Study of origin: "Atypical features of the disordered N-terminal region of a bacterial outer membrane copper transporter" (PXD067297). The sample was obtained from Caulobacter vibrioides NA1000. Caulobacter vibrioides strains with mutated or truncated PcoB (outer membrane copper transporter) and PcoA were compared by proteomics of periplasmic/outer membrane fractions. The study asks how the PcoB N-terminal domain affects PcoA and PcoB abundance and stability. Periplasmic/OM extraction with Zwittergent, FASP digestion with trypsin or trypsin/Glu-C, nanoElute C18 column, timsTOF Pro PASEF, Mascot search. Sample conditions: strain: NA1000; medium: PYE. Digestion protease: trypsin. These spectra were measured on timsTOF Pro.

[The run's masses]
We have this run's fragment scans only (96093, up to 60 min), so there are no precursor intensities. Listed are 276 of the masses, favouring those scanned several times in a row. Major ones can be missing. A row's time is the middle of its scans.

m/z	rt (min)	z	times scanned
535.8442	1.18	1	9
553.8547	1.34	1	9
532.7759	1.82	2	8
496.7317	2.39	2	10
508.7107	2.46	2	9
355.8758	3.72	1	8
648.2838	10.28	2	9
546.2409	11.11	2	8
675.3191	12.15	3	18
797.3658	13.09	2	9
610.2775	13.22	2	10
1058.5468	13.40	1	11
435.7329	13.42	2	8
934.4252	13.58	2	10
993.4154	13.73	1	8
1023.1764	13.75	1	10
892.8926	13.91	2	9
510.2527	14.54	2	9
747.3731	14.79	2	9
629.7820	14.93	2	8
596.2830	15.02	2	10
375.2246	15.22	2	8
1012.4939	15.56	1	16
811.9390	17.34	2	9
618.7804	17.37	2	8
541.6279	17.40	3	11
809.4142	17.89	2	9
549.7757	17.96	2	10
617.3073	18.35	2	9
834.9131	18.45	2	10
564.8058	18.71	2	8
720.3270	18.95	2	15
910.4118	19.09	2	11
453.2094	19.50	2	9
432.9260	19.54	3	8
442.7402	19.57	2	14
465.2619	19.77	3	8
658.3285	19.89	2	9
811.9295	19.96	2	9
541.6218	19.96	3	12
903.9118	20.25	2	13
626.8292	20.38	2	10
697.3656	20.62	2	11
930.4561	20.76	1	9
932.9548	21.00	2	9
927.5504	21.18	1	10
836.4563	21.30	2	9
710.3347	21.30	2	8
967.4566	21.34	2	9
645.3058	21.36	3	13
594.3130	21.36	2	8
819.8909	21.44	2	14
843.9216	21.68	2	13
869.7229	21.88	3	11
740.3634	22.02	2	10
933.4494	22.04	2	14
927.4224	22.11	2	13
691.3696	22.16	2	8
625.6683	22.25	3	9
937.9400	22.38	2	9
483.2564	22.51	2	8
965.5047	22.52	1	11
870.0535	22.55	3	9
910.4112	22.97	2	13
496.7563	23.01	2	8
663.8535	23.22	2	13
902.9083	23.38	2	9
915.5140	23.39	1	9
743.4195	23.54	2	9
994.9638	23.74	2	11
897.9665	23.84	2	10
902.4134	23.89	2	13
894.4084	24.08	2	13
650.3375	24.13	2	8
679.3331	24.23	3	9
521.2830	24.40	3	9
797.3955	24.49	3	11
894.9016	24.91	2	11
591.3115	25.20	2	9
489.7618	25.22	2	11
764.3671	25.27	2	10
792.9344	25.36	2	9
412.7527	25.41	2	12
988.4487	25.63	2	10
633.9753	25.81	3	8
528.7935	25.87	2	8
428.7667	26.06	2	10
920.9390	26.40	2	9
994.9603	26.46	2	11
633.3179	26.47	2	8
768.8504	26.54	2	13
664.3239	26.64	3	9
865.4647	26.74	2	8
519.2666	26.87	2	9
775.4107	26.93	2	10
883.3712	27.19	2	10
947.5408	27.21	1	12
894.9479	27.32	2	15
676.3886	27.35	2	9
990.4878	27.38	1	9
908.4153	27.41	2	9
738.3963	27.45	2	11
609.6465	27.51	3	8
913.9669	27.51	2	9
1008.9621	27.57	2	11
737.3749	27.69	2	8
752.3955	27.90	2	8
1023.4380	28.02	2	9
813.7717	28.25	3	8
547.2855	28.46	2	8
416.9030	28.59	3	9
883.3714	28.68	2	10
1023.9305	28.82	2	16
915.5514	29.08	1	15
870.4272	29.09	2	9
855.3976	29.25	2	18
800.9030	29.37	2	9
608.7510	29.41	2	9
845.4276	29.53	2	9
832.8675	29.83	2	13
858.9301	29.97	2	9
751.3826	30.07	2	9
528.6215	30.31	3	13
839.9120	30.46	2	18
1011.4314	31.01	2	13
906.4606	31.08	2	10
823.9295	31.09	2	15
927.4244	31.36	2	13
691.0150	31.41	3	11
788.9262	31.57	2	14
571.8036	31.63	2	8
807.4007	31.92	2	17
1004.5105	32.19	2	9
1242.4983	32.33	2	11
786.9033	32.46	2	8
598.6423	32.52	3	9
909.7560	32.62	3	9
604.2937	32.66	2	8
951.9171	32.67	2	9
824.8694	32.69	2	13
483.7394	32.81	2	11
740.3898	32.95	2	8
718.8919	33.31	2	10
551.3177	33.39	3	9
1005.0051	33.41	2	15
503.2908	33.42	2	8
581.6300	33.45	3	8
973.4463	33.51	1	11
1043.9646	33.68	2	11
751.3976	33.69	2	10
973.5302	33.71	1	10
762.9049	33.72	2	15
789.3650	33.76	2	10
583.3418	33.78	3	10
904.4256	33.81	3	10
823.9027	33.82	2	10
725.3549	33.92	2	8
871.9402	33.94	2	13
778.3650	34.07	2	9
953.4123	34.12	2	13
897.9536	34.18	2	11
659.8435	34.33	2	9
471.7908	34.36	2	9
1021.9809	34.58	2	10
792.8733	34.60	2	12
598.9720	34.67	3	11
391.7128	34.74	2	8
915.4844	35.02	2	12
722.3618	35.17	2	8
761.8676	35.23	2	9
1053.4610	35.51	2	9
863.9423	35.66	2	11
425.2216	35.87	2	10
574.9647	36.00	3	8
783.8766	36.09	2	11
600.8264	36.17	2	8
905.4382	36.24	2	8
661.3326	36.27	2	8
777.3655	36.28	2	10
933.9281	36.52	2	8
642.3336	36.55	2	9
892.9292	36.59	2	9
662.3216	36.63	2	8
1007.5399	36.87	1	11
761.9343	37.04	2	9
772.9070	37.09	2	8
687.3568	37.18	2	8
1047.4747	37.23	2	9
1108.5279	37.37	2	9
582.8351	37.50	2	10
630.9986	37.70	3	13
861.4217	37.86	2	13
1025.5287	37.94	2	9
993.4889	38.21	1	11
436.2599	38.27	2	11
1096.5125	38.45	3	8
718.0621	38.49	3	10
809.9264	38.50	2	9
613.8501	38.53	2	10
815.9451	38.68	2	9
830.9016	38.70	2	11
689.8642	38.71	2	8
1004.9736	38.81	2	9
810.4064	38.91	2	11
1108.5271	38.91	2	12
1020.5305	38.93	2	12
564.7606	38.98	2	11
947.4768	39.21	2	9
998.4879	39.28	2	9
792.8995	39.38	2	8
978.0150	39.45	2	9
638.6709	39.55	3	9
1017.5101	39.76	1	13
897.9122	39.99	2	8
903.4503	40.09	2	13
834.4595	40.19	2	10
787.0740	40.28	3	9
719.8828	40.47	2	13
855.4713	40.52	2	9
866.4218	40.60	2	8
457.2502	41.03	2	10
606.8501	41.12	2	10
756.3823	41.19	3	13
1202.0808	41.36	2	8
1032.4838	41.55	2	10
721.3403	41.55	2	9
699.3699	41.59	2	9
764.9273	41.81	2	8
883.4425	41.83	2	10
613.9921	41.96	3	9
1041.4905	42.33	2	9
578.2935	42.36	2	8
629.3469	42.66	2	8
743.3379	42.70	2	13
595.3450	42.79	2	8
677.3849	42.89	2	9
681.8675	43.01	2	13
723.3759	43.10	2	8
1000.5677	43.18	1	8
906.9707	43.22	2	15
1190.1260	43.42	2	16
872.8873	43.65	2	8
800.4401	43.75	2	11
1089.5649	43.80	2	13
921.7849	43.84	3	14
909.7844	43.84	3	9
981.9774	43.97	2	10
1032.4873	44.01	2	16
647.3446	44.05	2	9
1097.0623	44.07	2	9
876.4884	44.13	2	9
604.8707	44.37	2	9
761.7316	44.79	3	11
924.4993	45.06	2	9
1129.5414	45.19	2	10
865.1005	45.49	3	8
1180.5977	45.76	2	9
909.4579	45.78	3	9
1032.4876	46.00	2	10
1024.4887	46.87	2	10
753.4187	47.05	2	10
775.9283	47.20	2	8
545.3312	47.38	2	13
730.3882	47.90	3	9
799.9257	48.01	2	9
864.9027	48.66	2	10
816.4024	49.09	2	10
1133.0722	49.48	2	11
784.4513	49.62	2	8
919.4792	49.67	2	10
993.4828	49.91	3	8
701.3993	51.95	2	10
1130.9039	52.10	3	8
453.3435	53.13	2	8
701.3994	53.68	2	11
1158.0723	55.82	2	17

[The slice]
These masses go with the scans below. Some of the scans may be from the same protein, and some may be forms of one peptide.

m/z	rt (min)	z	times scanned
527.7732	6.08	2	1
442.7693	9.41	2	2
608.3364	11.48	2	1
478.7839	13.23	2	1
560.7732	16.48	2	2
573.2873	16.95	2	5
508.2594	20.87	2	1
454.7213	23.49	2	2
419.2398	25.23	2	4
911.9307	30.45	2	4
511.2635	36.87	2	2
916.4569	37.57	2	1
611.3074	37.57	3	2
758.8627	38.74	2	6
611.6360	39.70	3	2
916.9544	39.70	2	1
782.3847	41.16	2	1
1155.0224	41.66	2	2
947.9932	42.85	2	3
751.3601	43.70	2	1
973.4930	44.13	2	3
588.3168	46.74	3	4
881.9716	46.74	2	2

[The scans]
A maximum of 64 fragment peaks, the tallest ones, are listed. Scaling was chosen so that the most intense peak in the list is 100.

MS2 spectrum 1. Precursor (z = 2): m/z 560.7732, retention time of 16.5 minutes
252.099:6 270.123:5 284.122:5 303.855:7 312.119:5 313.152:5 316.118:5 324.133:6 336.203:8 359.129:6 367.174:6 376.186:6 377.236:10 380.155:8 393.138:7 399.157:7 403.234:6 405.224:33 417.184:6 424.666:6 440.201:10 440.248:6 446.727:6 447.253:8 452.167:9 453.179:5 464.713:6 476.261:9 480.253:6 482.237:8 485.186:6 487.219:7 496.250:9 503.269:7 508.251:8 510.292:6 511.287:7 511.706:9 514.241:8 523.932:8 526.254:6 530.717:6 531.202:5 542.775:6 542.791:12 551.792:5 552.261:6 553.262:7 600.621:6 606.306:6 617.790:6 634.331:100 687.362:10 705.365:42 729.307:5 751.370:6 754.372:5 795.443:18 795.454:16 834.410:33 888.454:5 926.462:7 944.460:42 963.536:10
Peak identities:
y7	634.33
y10-H2O	944.46
y8	705.37
int. PGLH	405.22
y9	834.41
b11-H2O++	514.24
b4-NH3	399.16
b5	487.22
y4	367.17
precursor-NH3++	552.26
y5	480.25
b8	754.37
Peptide: TGQEAPGLHPGG - 0.90
Protein: Probable ATP-binding protein YbiT (CCNA_01050, A0A0H3C5C8)

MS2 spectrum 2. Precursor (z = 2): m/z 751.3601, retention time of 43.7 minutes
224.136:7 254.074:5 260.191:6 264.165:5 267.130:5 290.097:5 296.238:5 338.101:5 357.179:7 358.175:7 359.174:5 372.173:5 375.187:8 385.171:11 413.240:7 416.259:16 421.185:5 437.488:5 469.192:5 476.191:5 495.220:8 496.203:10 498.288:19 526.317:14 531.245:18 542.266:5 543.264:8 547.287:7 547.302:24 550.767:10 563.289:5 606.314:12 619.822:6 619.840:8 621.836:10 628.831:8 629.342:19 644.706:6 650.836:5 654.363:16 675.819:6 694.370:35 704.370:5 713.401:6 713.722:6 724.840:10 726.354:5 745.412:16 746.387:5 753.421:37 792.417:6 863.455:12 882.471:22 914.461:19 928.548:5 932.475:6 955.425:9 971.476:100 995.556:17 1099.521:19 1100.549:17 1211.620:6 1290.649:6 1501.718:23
Peak identities:
y9	971.48
y6	694.37
y5	547.30
precursor	1501.72
y8	914.46
y10	1099.52
b5	531.25
y4	416.26
b4-H2O	385.17
b9	955.43
b3	290.10
Peptide: N[Deamidated]SSLQGGYFMIGAR - 0.95
Protein: Putative NADH dehydrogenase/NAD(P)H nitroreductase CCNA_00059 (CCNA_00059, B8GXF0)

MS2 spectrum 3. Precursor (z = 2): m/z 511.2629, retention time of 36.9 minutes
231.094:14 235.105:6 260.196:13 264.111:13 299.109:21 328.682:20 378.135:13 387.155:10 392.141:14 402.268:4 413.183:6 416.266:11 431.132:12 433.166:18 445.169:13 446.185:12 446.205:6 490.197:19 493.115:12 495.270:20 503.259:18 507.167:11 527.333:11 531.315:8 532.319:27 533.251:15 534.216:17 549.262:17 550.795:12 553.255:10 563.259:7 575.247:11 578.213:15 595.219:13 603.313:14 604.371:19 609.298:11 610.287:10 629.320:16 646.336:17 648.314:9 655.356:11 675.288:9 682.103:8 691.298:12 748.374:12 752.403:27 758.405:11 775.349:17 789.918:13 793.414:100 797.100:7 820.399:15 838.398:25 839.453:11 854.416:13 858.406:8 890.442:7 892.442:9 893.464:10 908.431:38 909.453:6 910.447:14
Peak identities:
y7	793.41
y8	908.43
y6	646.34
y6-NH3	629.32
y2	260.20
b6	691.30
y5	531.32
b8	890.44
y8-NH3++	446.21
y4	402.27
Peptide: LDFDEAAKI - 0.99
Protein: Putative NADH dehydrogenase/NAD(P)H nitroreductase CCNA_00059 (CCNA_00059, B8GXF0)

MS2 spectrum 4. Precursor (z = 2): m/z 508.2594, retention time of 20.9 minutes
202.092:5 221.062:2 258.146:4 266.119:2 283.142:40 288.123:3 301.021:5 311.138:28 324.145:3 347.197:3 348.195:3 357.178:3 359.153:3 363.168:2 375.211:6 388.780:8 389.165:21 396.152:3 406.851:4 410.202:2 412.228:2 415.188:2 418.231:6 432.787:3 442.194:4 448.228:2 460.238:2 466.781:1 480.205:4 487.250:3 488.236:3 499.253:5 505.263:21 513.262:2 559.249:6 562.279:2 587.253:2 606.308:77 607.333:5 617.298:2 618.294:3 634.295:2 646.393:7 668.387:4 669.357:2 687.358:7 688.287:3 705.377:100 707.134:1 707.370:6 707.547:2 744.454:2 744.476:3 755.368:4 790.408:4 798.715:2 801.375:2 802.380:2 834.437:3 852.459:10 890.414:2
Peak identities:
y7	705.38
y6	606.31
a2	283.14
b2	311.14
int. TSAE	389.17
y5	505.26
y8	852.46
y7-H2O	687.36
y4	418.23
precursor-H2O++	499.25
int. FVT	348.20
y8-H2O	834.44
int. SAEA	359.15
y3	347.20
y5-H2O	487.25
y5-NH3	488.24
b3	410.20
Peptide: YFVTSAEAK - 0.99
Protein: Putative NADH dehydrogenase/NAD(P)H nitroreductase CCNA_00059 (CCNA_00059, B8GXF0)

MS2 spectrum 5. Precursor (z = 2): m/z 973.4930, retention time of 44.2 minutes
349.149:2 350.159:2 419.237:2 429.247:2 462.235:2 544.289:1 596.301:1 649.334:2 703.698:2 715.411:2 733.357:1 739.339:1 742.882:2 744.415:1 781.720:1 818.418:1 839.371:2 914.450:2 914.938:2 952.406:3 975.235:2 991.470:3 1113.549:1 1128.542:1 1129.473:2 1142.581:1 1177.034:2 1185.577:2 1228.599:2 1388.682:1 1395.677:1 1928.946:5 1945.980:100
Peak identities:
precursor	1945.98
y9	991.47
b4	462.24
b3	349.15
y11	1185.58
y3	419.24
b12	1228.60
y14++	742.88
b11	1113.55
y10	1128.54
Peptide: SNFIVSIGHGTDEGLFPR - 0.90
Protein: Putative NADH dehydrogenase/NAD(P)H nitroreductase CCNA_00059 (CCNA_00059, B8GXF0)

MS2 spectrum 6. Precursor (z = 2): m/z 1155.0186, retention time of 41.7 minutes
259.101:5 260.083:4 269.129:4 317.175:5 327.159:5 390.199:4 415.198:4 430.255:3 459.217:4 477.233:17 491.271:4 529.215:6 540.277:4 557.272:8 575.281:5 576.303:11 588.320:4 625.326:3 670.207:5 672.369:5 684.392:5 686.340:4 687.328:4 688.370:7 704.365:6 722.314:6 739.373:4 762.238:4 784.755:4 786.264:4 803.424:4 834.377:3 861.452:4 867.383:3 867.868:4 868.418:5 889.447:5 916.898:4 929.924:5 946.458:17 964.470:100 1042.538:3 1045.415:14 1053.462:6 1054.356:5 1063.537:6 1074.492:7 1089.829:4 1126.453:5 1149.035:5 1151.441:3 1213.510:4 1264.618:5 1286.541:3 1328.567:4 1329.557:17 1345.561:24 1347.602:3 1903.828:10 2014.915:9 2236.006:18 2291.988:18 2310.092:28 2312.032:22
Peak identities: no assignments
Peptide: none found

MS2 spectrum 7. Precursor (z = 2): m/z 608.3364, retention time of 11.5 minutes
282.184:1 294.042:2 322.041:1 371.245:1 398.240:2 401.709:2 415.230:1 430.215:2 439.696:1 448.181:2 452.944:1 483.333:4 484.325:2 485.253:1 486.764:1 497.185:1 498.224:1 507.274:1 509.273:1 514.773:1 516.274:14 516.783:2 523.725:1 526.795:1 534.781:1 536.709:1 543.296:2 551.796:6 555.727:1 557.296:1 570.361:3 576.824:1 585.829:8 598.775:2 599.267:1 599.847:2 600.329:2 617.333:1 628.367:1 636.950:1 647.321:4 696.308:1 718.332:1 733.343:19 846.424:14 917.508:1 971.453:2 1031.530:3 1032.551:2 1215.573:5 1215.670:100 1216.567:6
Peak identities:
precursor	1215.67
y8	733.34
y9	846.42
y10++	516.27
y11++	551.80
b4	483.33
b5	570.36
y10	1031.53
y4	415.23
y10-H2O++	507.27
b10++	486.76
Peptide: LAK[Carbamidomethyl]LSSGSNGPK - 0.90
Protein: Putative NADH dehydrogenase/NAD(P)H nitroreductase CCNA_00059 (CCNA_00059, B8GXF0)

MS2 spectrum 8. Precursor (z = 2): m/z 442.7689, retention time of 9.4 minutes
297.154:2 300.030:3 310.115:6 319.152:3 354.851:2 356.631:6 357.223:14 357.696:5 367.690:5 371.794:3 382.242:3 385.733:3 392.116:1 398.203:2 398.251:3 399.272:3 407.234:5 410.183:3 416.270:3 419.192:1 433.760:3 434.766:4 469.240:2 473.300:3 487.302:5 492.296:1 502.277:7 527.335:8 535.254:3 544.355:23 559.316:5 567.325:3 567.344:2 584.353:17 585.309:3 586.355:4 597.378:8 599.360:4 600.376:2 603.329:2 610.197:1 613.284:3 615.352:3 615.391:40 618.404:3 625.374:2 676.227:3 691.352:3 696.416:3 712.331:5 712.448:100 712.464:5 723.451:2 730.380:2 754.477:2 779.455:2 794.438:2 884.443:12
Peak identities:
y6	712.45
y5	615.39
y4	544.36
y4-NH3	527.34
precursor-H2O++	433.76
y3-NH3	399.27
y7-H2O++	398.25
int. PAQ	297.15
b5	469.24
int. TPAQ	398.20
Peptide: ATPAQIRK - 0.95
Protein: ROS/MUCR transcriptional regulator MucR1 (mucR1, A0A0H3C569)

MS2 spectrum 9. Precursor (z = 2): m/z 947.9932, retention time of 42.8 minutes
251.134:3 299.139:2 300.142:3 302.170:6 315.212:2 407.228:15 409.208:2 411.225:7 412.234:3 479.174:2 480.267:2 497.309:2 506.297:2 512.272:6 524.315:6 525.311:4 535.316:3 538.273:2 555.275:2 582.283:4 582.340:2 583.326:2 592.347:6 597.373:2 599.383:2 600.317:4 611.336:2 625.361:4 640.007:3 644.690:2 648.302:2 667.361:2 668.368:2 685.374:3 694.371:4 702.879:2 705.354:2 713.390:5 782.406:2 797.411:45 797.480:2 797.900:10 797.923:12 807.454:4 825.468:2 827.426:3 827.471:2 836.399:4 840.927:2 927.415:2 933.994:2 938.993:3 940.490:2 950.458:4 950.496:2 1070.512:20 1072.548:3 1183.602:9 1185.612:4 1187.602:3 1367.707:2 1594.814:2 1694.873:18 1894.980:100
Peak identities:
precursor	1894.98
y14++	797.41
y9	1070.51
y15	1694.87
y3	407.23
y10	1183.60
int. PEAL	411.23
b3	302.17
y5	592.35
b7-H2O	694.37
y7	836.40
b8-H2O	807.45
precursor-H2O++	938.99
y4	535.32
int. SFED	479.17
y12	1367.71
int. PEALIS	611.34
b8	825.47
Peptide: SITPEALISFEDGKPYK - 0.99
Protein: ROS/MUCR transcriptional regulator MucR1 (mucR1, A0A0H3C569)

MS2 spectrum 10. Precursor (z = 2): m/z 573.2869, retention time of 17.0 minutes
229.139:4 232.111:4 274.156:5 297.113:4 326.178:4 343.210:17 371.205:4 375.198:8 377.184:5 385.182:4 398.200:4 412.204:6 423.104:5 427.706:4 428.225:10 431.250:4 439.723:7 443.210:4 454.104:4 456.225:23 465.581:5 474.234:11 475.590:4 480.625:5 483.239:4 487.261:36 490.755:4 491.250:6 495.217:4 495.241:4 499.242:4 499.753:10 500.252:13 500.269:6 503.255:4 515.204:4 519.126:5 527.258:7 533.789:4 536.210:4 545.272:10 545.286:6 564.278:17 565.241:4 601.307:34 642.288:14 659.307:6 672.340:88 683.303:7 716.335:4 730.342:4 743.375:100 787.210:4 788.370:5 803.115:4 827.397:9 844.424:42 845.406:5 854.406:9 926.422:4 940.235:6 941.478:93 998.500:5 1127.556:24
Peak identities:
y8	743.38
y10	941.48
y7	672.34
y9	844.42
y5	487.26
y6	601.31
b5-H2O	456.23
y3	343.21
precursor-H2O++	564.28
b7-NH3	642.29
b5	474.23
y11++	499.75
b6	545.27
y9-NH3	827.40
b6-H2O	527.26
b7	659.31
a3	274.16
y11	998.50
b4-H2O	385.18
b8	716.34
y3-NH3	326.18
Peptide: FGPTAANGSPAR - 0.99
Protein: Putative NADH dehydrogenase/NAD(P)H nitroreductase CCNA_00059 (CCNA_00059, B8GXF0)

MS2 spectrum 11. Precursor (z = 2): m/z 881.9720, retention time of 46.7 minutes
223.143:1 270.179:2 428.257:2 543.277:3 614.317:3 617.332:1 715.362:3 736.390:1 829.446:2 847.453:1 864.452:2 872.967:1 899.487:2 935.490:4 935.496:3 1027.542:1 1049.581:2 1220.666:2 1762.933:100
Peak identities:
precursor	1762.93
b5	543.28
b6	614.32
b7	715.36
y8	935.50
b9	899.49
y11	1220.67
b4	428.26
y7	864.45
precursor-H2O++	872.97
y6	736.39
b10	1027.54
Peptide: AKLDDATLAQLFTEAR - 0.90
Protein: Putative NADH dehydrogenase/NAD(P)H nitroreductase CCNA_00059 (CCNA_00059, B8GXF0)

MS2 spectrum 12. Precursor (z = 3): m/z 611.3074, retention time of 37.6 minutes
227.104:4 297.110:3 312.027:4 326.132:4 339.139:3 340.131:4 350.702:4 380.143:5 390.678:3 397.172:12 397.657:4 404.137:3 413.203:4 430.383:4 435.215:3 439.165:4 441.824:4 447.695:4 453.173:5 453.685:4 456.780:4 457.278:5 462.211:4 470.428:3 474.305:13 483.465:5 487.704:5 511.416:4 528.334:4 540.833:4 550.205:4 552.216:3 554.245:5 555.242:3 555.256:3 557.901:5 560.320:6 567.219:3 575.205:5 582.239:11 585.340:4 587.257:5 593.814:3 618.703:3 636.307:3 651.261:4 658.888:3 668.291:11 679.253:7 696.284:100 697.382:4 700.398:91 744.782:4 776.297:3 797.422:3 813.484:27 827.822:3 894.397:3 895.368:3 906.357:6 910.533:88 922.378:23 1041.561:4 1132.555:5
Peak identities:
b6	696.28
y6	700.40
y8	910.53
y7	813.48
b8	922.38
y4	474.31
b7++	397.17
b5	582.24
a6	668.29
b6-NH3	679.25
y4-NH3	457.28
a5	554.25
y6++	350.70
int. PE	227.10
y5-H2O	585.34
int. PESV	413.20
b6-NH3++	340.13
b3	339.14
Peptide: SHNGWNPEPLPESVLR - 0.99
Protein: Putative NADH dehydrogenase/NAD(P)H nitroreductase CCNA_00059 (CCNA_00059, B8GXF0)

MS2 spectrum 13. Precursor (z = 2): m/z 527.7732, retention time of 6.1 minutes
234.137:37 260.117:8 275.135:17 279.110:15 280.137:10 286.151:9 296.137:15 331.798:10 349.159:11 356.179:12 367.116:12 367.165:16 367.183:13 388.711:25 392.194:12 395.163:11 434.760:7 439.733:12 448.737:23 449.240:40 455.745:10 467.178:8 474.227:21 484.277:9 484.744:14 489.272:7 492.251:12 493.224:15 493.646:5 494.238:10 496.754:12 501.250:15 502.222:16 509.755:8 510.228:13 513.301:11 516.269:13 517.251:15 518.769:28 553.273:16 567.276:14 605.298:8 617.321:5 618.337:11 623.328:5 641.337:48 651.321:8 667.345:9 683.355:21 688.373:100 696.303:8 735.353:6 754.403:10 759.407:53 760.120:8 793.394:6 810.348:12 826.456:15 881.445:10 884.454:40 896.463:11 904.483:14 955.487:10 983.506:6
Peak identities:
y6	688.37
y7	759.41
precursor-H2O++	518.77
y8++	448.74
b3	296.14
y8-H2O++	439.73
y9++	492.25
b4-H2O	349.16
y8	896.46
int. HAA	280.14
y4	489.27
b8	793.39
y9	983.51
Peptide: ASHAAQVQSR - 0.99
Protein: Probable ATP-binding protein YbiT (CCNA_01050, A0A0H3C5C8)

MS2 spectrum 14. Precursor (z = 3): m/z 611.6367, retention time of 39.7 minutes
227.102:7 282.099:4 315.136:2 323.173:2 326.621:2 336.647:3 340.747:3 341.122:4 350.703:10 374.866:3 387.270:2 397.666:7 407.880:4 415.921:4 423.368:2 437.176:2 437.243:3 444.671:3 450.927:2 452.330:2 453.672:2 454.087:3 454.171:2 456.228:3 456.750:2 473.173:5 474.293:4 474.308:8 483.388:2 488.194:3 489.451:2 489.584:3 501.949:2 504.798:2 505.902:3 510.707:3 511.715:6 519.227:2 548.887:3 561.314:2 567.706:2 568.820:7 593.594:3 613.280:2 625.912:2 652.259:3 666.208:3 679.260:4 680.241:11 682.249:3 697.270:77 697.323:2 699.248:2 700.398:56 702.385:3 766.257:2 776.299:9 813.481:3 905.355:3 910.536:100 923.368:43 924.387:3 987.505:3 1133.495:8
Compared with scan 12, this peptide measures about 0.99 Da heavier. Recurring here: scan 12's y4, y6, y6++, y7 and y8. Shifted by that mass, divided by the ion's charge: that scan's b6 to 697.27, b7++ to 397.67, b8 to 923.37.
Peak identities:
y8	910.54
b6	697.27
y6	700.40
b8	923.37
b6-NH3	680.24
y6++	350.70
b7-H2O	776.30
b10	1133.50
y4	474.31
y10++	568.82
int. PE	227.10
b7++	397.67
b6-H2O	679.26
b8-H2O	905.36
int. PEPL	437.24
b9++	510.71
y7	813.48
b8-NH3++ iso1	454.17
y3	387.27
b8-NH3++	453.67
Peptide: SHN[Deamidated]GWNPEPLPESVLR - 0.65; else SHNGWN[Deamidated]PEPLPESVLR - 0.15
The site of the modification is ambiguous.
Protein: Putative NADH dehydrogenase/NAD(P)H nitroreductase CCNA_00059 (CCNA_00059, B8GXF0)

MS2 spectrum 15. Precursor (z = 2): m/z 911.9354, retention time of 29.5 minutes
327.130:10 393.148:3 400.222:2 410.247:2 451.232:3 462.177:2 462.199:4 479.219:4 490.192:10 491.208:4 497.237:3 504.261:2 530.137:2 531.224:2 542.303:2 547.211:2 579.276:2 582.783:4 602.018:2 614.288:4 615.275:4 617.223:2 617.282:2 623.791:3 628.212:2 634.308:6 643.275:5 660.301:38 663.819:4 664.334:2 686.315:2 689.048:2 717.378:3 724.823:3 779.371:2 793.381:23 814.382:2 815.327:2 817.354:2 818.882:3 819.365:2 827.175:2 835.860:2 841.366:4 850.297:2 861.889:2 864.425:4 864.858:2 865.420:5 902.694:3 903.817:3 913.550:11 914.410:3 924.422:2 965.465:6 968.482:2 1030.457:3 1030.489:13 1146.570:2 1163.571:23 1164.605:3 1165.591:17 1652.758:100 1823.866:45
Peak identities:
y15	1652.76
b6	660.30
y7	793.38
y11	1163.57
b10	1030.49
int. PND	327.13
int. PNDY	490.19
y9	965.47
y8 iso1	865.42
b6-NH3	643.28
y12++	663.82
y8	864.43
b8-NH3	841.37
b5-H2O	479.22
b5	497.24
Peptide: GLPNDYPTTAPAYSEAR - 0.90
Protein: ROS/MUCR transcriptional regulator MucR1 (mucR1, A0A0H3C569)

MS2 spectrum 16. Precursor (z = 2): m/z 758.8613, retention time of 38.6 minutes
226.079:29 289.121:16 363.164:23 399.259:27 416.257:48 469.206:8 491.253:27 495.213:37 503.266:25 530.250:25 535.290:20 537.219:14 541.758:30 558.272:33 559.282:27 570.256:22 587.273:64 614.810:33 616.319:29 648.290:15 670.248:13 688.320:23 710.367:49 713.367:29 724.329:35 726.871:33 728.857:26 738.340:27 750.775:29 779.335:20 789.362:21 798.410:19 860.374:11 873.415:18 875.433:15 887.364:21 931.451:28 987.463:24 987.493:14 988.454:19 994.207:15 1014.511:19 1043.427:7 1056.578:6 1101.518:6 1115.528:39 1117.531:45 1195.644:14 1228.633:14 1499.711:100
Peak identities:
b6	587.27
y6	710.37
y4	416.26
y10	1115.53
y11++	614.81
y10++	558.27
a6	559.28
b5	530.25
y9	987.46
b6-NH3	570.26
b8-H2O	789.36
y7	873.42
y11	1228.63
Peptide: NSSLQGGYFM[Oxidation]IGAR - 0.99
Protein: Putative NADH dehydrogenase/NAD(P)H nitroreductase CCNA_00059 (CCNA_00059, B8GXF0)

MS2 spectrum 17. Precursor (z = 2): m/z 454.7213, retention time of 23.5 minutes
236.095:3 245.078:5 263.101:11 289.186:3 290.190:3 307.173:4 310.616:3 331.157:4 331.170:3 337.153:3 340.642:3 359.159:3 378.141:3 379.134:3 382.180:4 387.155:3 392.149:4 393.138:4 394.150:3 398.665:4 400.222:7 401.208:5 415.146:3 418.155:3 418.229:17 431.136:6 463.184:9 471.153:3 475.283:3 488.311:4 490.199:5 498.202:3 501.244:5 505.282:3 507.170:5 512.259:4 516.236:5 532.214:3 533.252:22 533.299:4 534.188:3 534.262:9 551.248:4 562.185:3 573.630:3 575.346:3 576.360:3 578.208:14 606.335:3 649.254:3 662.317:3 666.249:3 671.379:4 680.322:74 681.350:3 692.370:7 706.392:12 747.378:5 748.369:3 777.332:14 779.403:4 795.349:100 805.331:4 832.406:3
Compared with scan 3, the neutral mass is about 113.08 Da lighter. Moved by the same mass: scan 3's y4 to 289.19 (y3 here), y5 to 418.23 (y4 here), y6 to 533.25 (y5 here), y7 to 680.32 (y6 here), y8 to 795.35 (y7 here).
Peak identities:
y7	795.35
y6	680.32
y5	533.25
y4	418.23
y7-H2O	777.33
int. DF	263.10
int. FDEA	463.18
y4-H2O	400.22
int. DFDE	507.17
int. DE	245.08
y3	289.19
y6-H2O	662.32
Peptide: LDFDEAAK - 0.99
Protein: Putative NADH dehydrogenase/NAD(P)H nitroreductase CCNA_00059 (CCNA_00059, B8GXF0)

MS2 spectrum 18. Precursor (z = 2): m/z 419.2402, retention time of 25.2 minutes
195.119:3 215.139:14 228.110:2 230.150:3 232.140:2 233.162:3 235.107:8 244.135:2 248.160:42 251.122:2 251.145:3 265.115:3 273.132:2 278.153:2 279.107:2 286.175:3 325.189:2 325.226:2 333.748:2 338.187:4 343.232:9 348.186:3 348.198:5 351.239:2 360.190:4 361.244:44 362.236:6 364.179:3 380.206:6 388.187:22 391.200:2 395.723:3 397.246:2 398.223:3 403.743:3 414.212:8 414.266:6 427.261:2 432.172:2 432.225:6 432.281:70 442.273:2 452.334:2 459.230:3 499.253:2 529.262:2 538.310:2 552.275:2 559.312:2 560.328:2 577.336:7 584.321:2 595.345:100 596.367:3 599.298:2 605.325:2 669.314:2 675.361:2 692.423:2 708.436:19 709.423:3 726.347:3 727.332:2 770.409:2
Peak identities:
y5	595.35
y4	432.28
y3	361.24
y2	248.16
b3-H2O	388.19
a2	215.14
y3-H2O	343.23
int. YA	235.11
y5-H2O	577.34
y4-H2O	414.27
int. ALT	286.18
y2-H2O	230.15
Peptide: ELYALTK - 0.99
Protein: Putative NADH dehydrogenase/NAD(P)H nitroreductase CCNA_00059 (CCNA_00059, B8GXF0)

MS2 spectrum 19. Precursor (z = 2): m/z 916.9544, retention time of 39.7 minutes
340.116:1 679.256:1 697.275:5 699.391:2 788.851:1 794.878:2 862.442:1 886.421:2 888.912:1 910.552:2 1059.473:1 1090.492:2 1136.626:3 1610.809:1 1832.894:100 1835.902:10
Peak identities: no assignments
Peptide: not identified

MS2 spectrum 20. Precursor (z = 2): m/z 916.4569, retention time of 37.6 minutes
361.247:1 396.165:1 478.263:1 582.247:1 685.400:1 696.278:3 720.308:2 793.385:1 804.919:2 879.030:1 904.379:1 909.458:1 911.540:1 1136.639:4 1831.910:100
Peak identities:
precursor	1831.91
y10	1136.64
b6	696.28
b5	582.25
b4	396.17
b8-H2O	904.38
Peptide: SHNGWNPEPLPESVLR - 0.60
Protein: Putative NADH dehydrogenase/NAD(P)H nitroreductase CCNA_00059 (CCNA_00059, B8GXF0), if the peptide is right

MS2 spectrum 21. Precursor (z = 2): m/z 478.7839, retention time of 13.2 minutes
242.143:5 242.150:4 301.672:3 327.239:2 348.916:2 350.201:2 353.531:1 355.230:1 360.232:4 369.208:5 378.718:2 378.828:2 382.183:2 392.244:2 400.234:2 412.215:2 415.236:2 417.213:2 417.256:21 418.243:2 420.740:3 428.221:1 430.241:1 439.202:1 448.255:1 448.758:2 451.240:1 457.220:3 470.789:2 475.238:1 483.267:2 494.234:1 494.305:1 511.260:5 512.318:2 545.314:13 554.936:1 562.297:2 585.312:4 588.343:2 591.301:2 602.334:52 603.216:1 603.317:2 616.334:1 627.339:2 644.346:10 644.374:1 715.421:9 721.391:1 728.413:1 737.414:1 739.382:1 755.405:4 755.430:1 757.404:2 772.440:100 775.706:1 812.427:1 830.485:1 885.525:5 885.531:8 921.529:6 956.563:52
Peak identities:
y8	772.44
precursor	956.56
y6	602.33
y4	417.26
y5	545.31
y7	715.42
y9	885.53
y6-NH3	585.31
b3	242.15
y8-NH3	755.41
y3	360.23
y6++	301.67
a4	327.24
y4-NH3	400.23
b4	355.23
Peptide: ALGLGQGGRK - 0.99
Protein: ROS/MUCR transcriptional regulator MucR1 (mucR1, A0A0H3C569)

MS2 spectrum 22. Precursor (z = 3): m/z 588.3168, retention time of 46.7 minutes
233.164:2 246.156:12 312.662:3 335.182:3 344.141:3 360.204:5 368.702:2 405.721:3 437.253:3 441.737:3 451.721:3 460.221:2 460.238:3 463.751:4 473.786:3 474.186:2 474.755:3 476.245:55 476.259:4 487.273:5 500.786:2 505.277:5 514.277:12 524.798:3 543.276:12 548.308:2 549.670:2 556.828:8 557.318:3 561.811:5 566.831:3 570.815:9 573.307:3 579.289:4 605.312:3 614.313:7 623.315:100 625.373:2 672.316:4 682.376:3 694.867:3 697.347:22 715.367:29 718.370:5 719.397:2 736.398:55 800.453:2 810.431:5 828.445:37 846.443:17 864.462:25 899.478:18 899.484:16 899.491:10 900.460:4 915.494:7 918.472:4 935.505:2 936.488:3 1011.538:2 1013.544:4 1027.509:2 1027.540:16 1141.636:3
The same neutral mass as scan 11, at another charge and at about the same time. The peaks in common include that scan's b5, b6, b7, b9, b10, y6, y7 and y8.
Peak identities:
y5	623.32
y6	736.40
y4	476.25
b8	828.45
b7	715.37
y7	864.46
b7-H2O	697.35
y15++	846.44
b10	1027.54
b9	899.48
b10++	514.28
b5	543.28
y2	246.16
b11++	570.82
b6	614.31
b11-H2O++	561.81
b8-H2O	810.43
y8-NH3	918.47
b9-NH3++	441.74
y5-H2O	605.31
y9++	524.80
b13++	694.87
b8-H2O++	405.72
a8	800.45
y8	935.51
y6++	368.70
Peptide: AKLDDATLAQLFTEAR - 0.99
Protein: Putative NADH dehydrogenase/NAD(P)H nitroreductase CCNA_00059 (CCNA_00059, B8GXF0)

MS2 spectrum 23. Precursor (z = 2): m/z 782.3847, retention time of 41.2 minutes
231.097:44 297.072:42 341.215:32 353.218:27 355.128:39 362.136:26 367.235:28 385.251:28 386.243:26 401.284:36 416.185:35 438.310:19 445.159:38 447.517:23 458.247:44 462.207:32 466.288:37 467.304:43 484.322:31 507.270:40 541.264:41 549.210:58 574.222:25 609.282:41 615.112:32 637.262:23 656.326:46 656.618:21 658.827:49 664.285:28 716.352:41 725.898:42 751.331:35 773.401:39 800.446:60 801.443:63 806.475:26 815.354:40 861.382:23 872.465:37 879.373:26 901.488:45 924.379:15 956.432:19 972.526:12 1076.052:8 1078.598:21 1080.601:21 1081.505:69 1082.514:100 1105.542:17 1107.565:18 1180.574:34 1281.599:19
Peak identities:
y7	800.45
y12-NH3++	658.83
y8	901.49
b2	231.10
b3	362.14
b8	861.38
y9	972.53
Peptide: TEMMVATPIMQGVR - 0.90
Protein: Glutathione S-transferase (CCNA_02170, A0A0H3CBC9)

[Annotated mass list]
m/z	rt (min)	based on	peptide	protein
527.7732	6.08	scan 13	ASHAAQVQSR	Probable ATP-binding protein YbiT (A0A0H3C5C8)
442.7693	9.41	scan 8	ATPAQIRK	mucR1
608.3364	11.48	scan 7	LAK[Carbamidomethyl]LSSGSNGPK	CCNA_00059
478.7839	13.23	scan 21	ALGLGQGGRK	mucR1
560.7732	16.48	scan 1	TGQEAPGLHPGG	Probable ATP-binding protein YbiT (A0A0H3C5C8)
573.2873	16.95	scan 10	FGPTAANGSPAR	CCNA_00059
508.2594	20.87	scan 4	YFVTSAEAK	CCNA_00059
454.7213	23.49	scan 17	LDFDEAAK	CCNA_00059
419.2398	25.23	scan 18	ELYALTK	CCNA_00059
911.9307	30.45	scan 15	GLPNDYPTTAPAYSEAR	mucR1
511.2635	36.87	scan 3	LDFDEAAKI	CCNA_00059
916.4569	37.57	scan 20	SHNGWNPEPLPESVLR (uncertain)	CCNA_00059, if the peptide is right
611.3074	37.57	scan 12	SHNGWNPEPLPESVLR	CCNA_00059
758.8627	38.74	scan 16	NSSLQGGYFM[Oxidation]IGAR	CCNA_00059
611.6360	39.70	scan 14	SHN[Deamidated]GWNPEPLPESVLR (site uncertain)	CCNA_00059
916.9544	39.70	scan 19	unknown	-
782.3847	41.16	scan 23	TEMMVATPIMQGVR	Glutathione S-transferase (A0A0H3CBC9)
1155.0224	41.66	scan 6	unknown	-
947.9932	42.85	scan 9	SITPEALISFEDGKPYK	mucR1
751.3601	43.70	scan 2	N[Deamidated]SSLQGGYFMIGAR	CCNA_00059
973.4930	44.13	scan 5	SNFIVSIGHGTDEGLFPR	CCNA_00059
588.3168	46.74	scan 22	AKLDDATLAQLFTEAR	CCNA_00059
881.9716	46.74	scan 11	AKLDDATLAQLFTEAR	CCNA_00059

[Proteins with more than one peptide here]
- Scans 1 and 13: 2 peptides of Probable ATP-binding protein YbiT (CCNA_01050, A0A0H3C5C8). These scans cover residues 282-291 and 531-542 of its 542 residues.
- Scans 2, 3, 4, 5, 7, 10, 11, 12, 14, 16, 17, 18 and 22: 10 peptides of Putative NADH dehydrogenase/NAD(P)H nitroreductase CCNA_00059 (CCNA_00059, B8GXF0). These scans cover residues 2-52, 54-62, 65-76, 123-136, 165-182 and 186-194 of its 195 residues. Scan 20 may belong here too.
- Scans 8, 9, 15 and 21: 4 peptides of ROS/MUCR transcriptional regulator MucR1 (mucR1, A0A0H3C569). These scans cover residues 57-81, 102-118 and 124-133 of its 142 residues.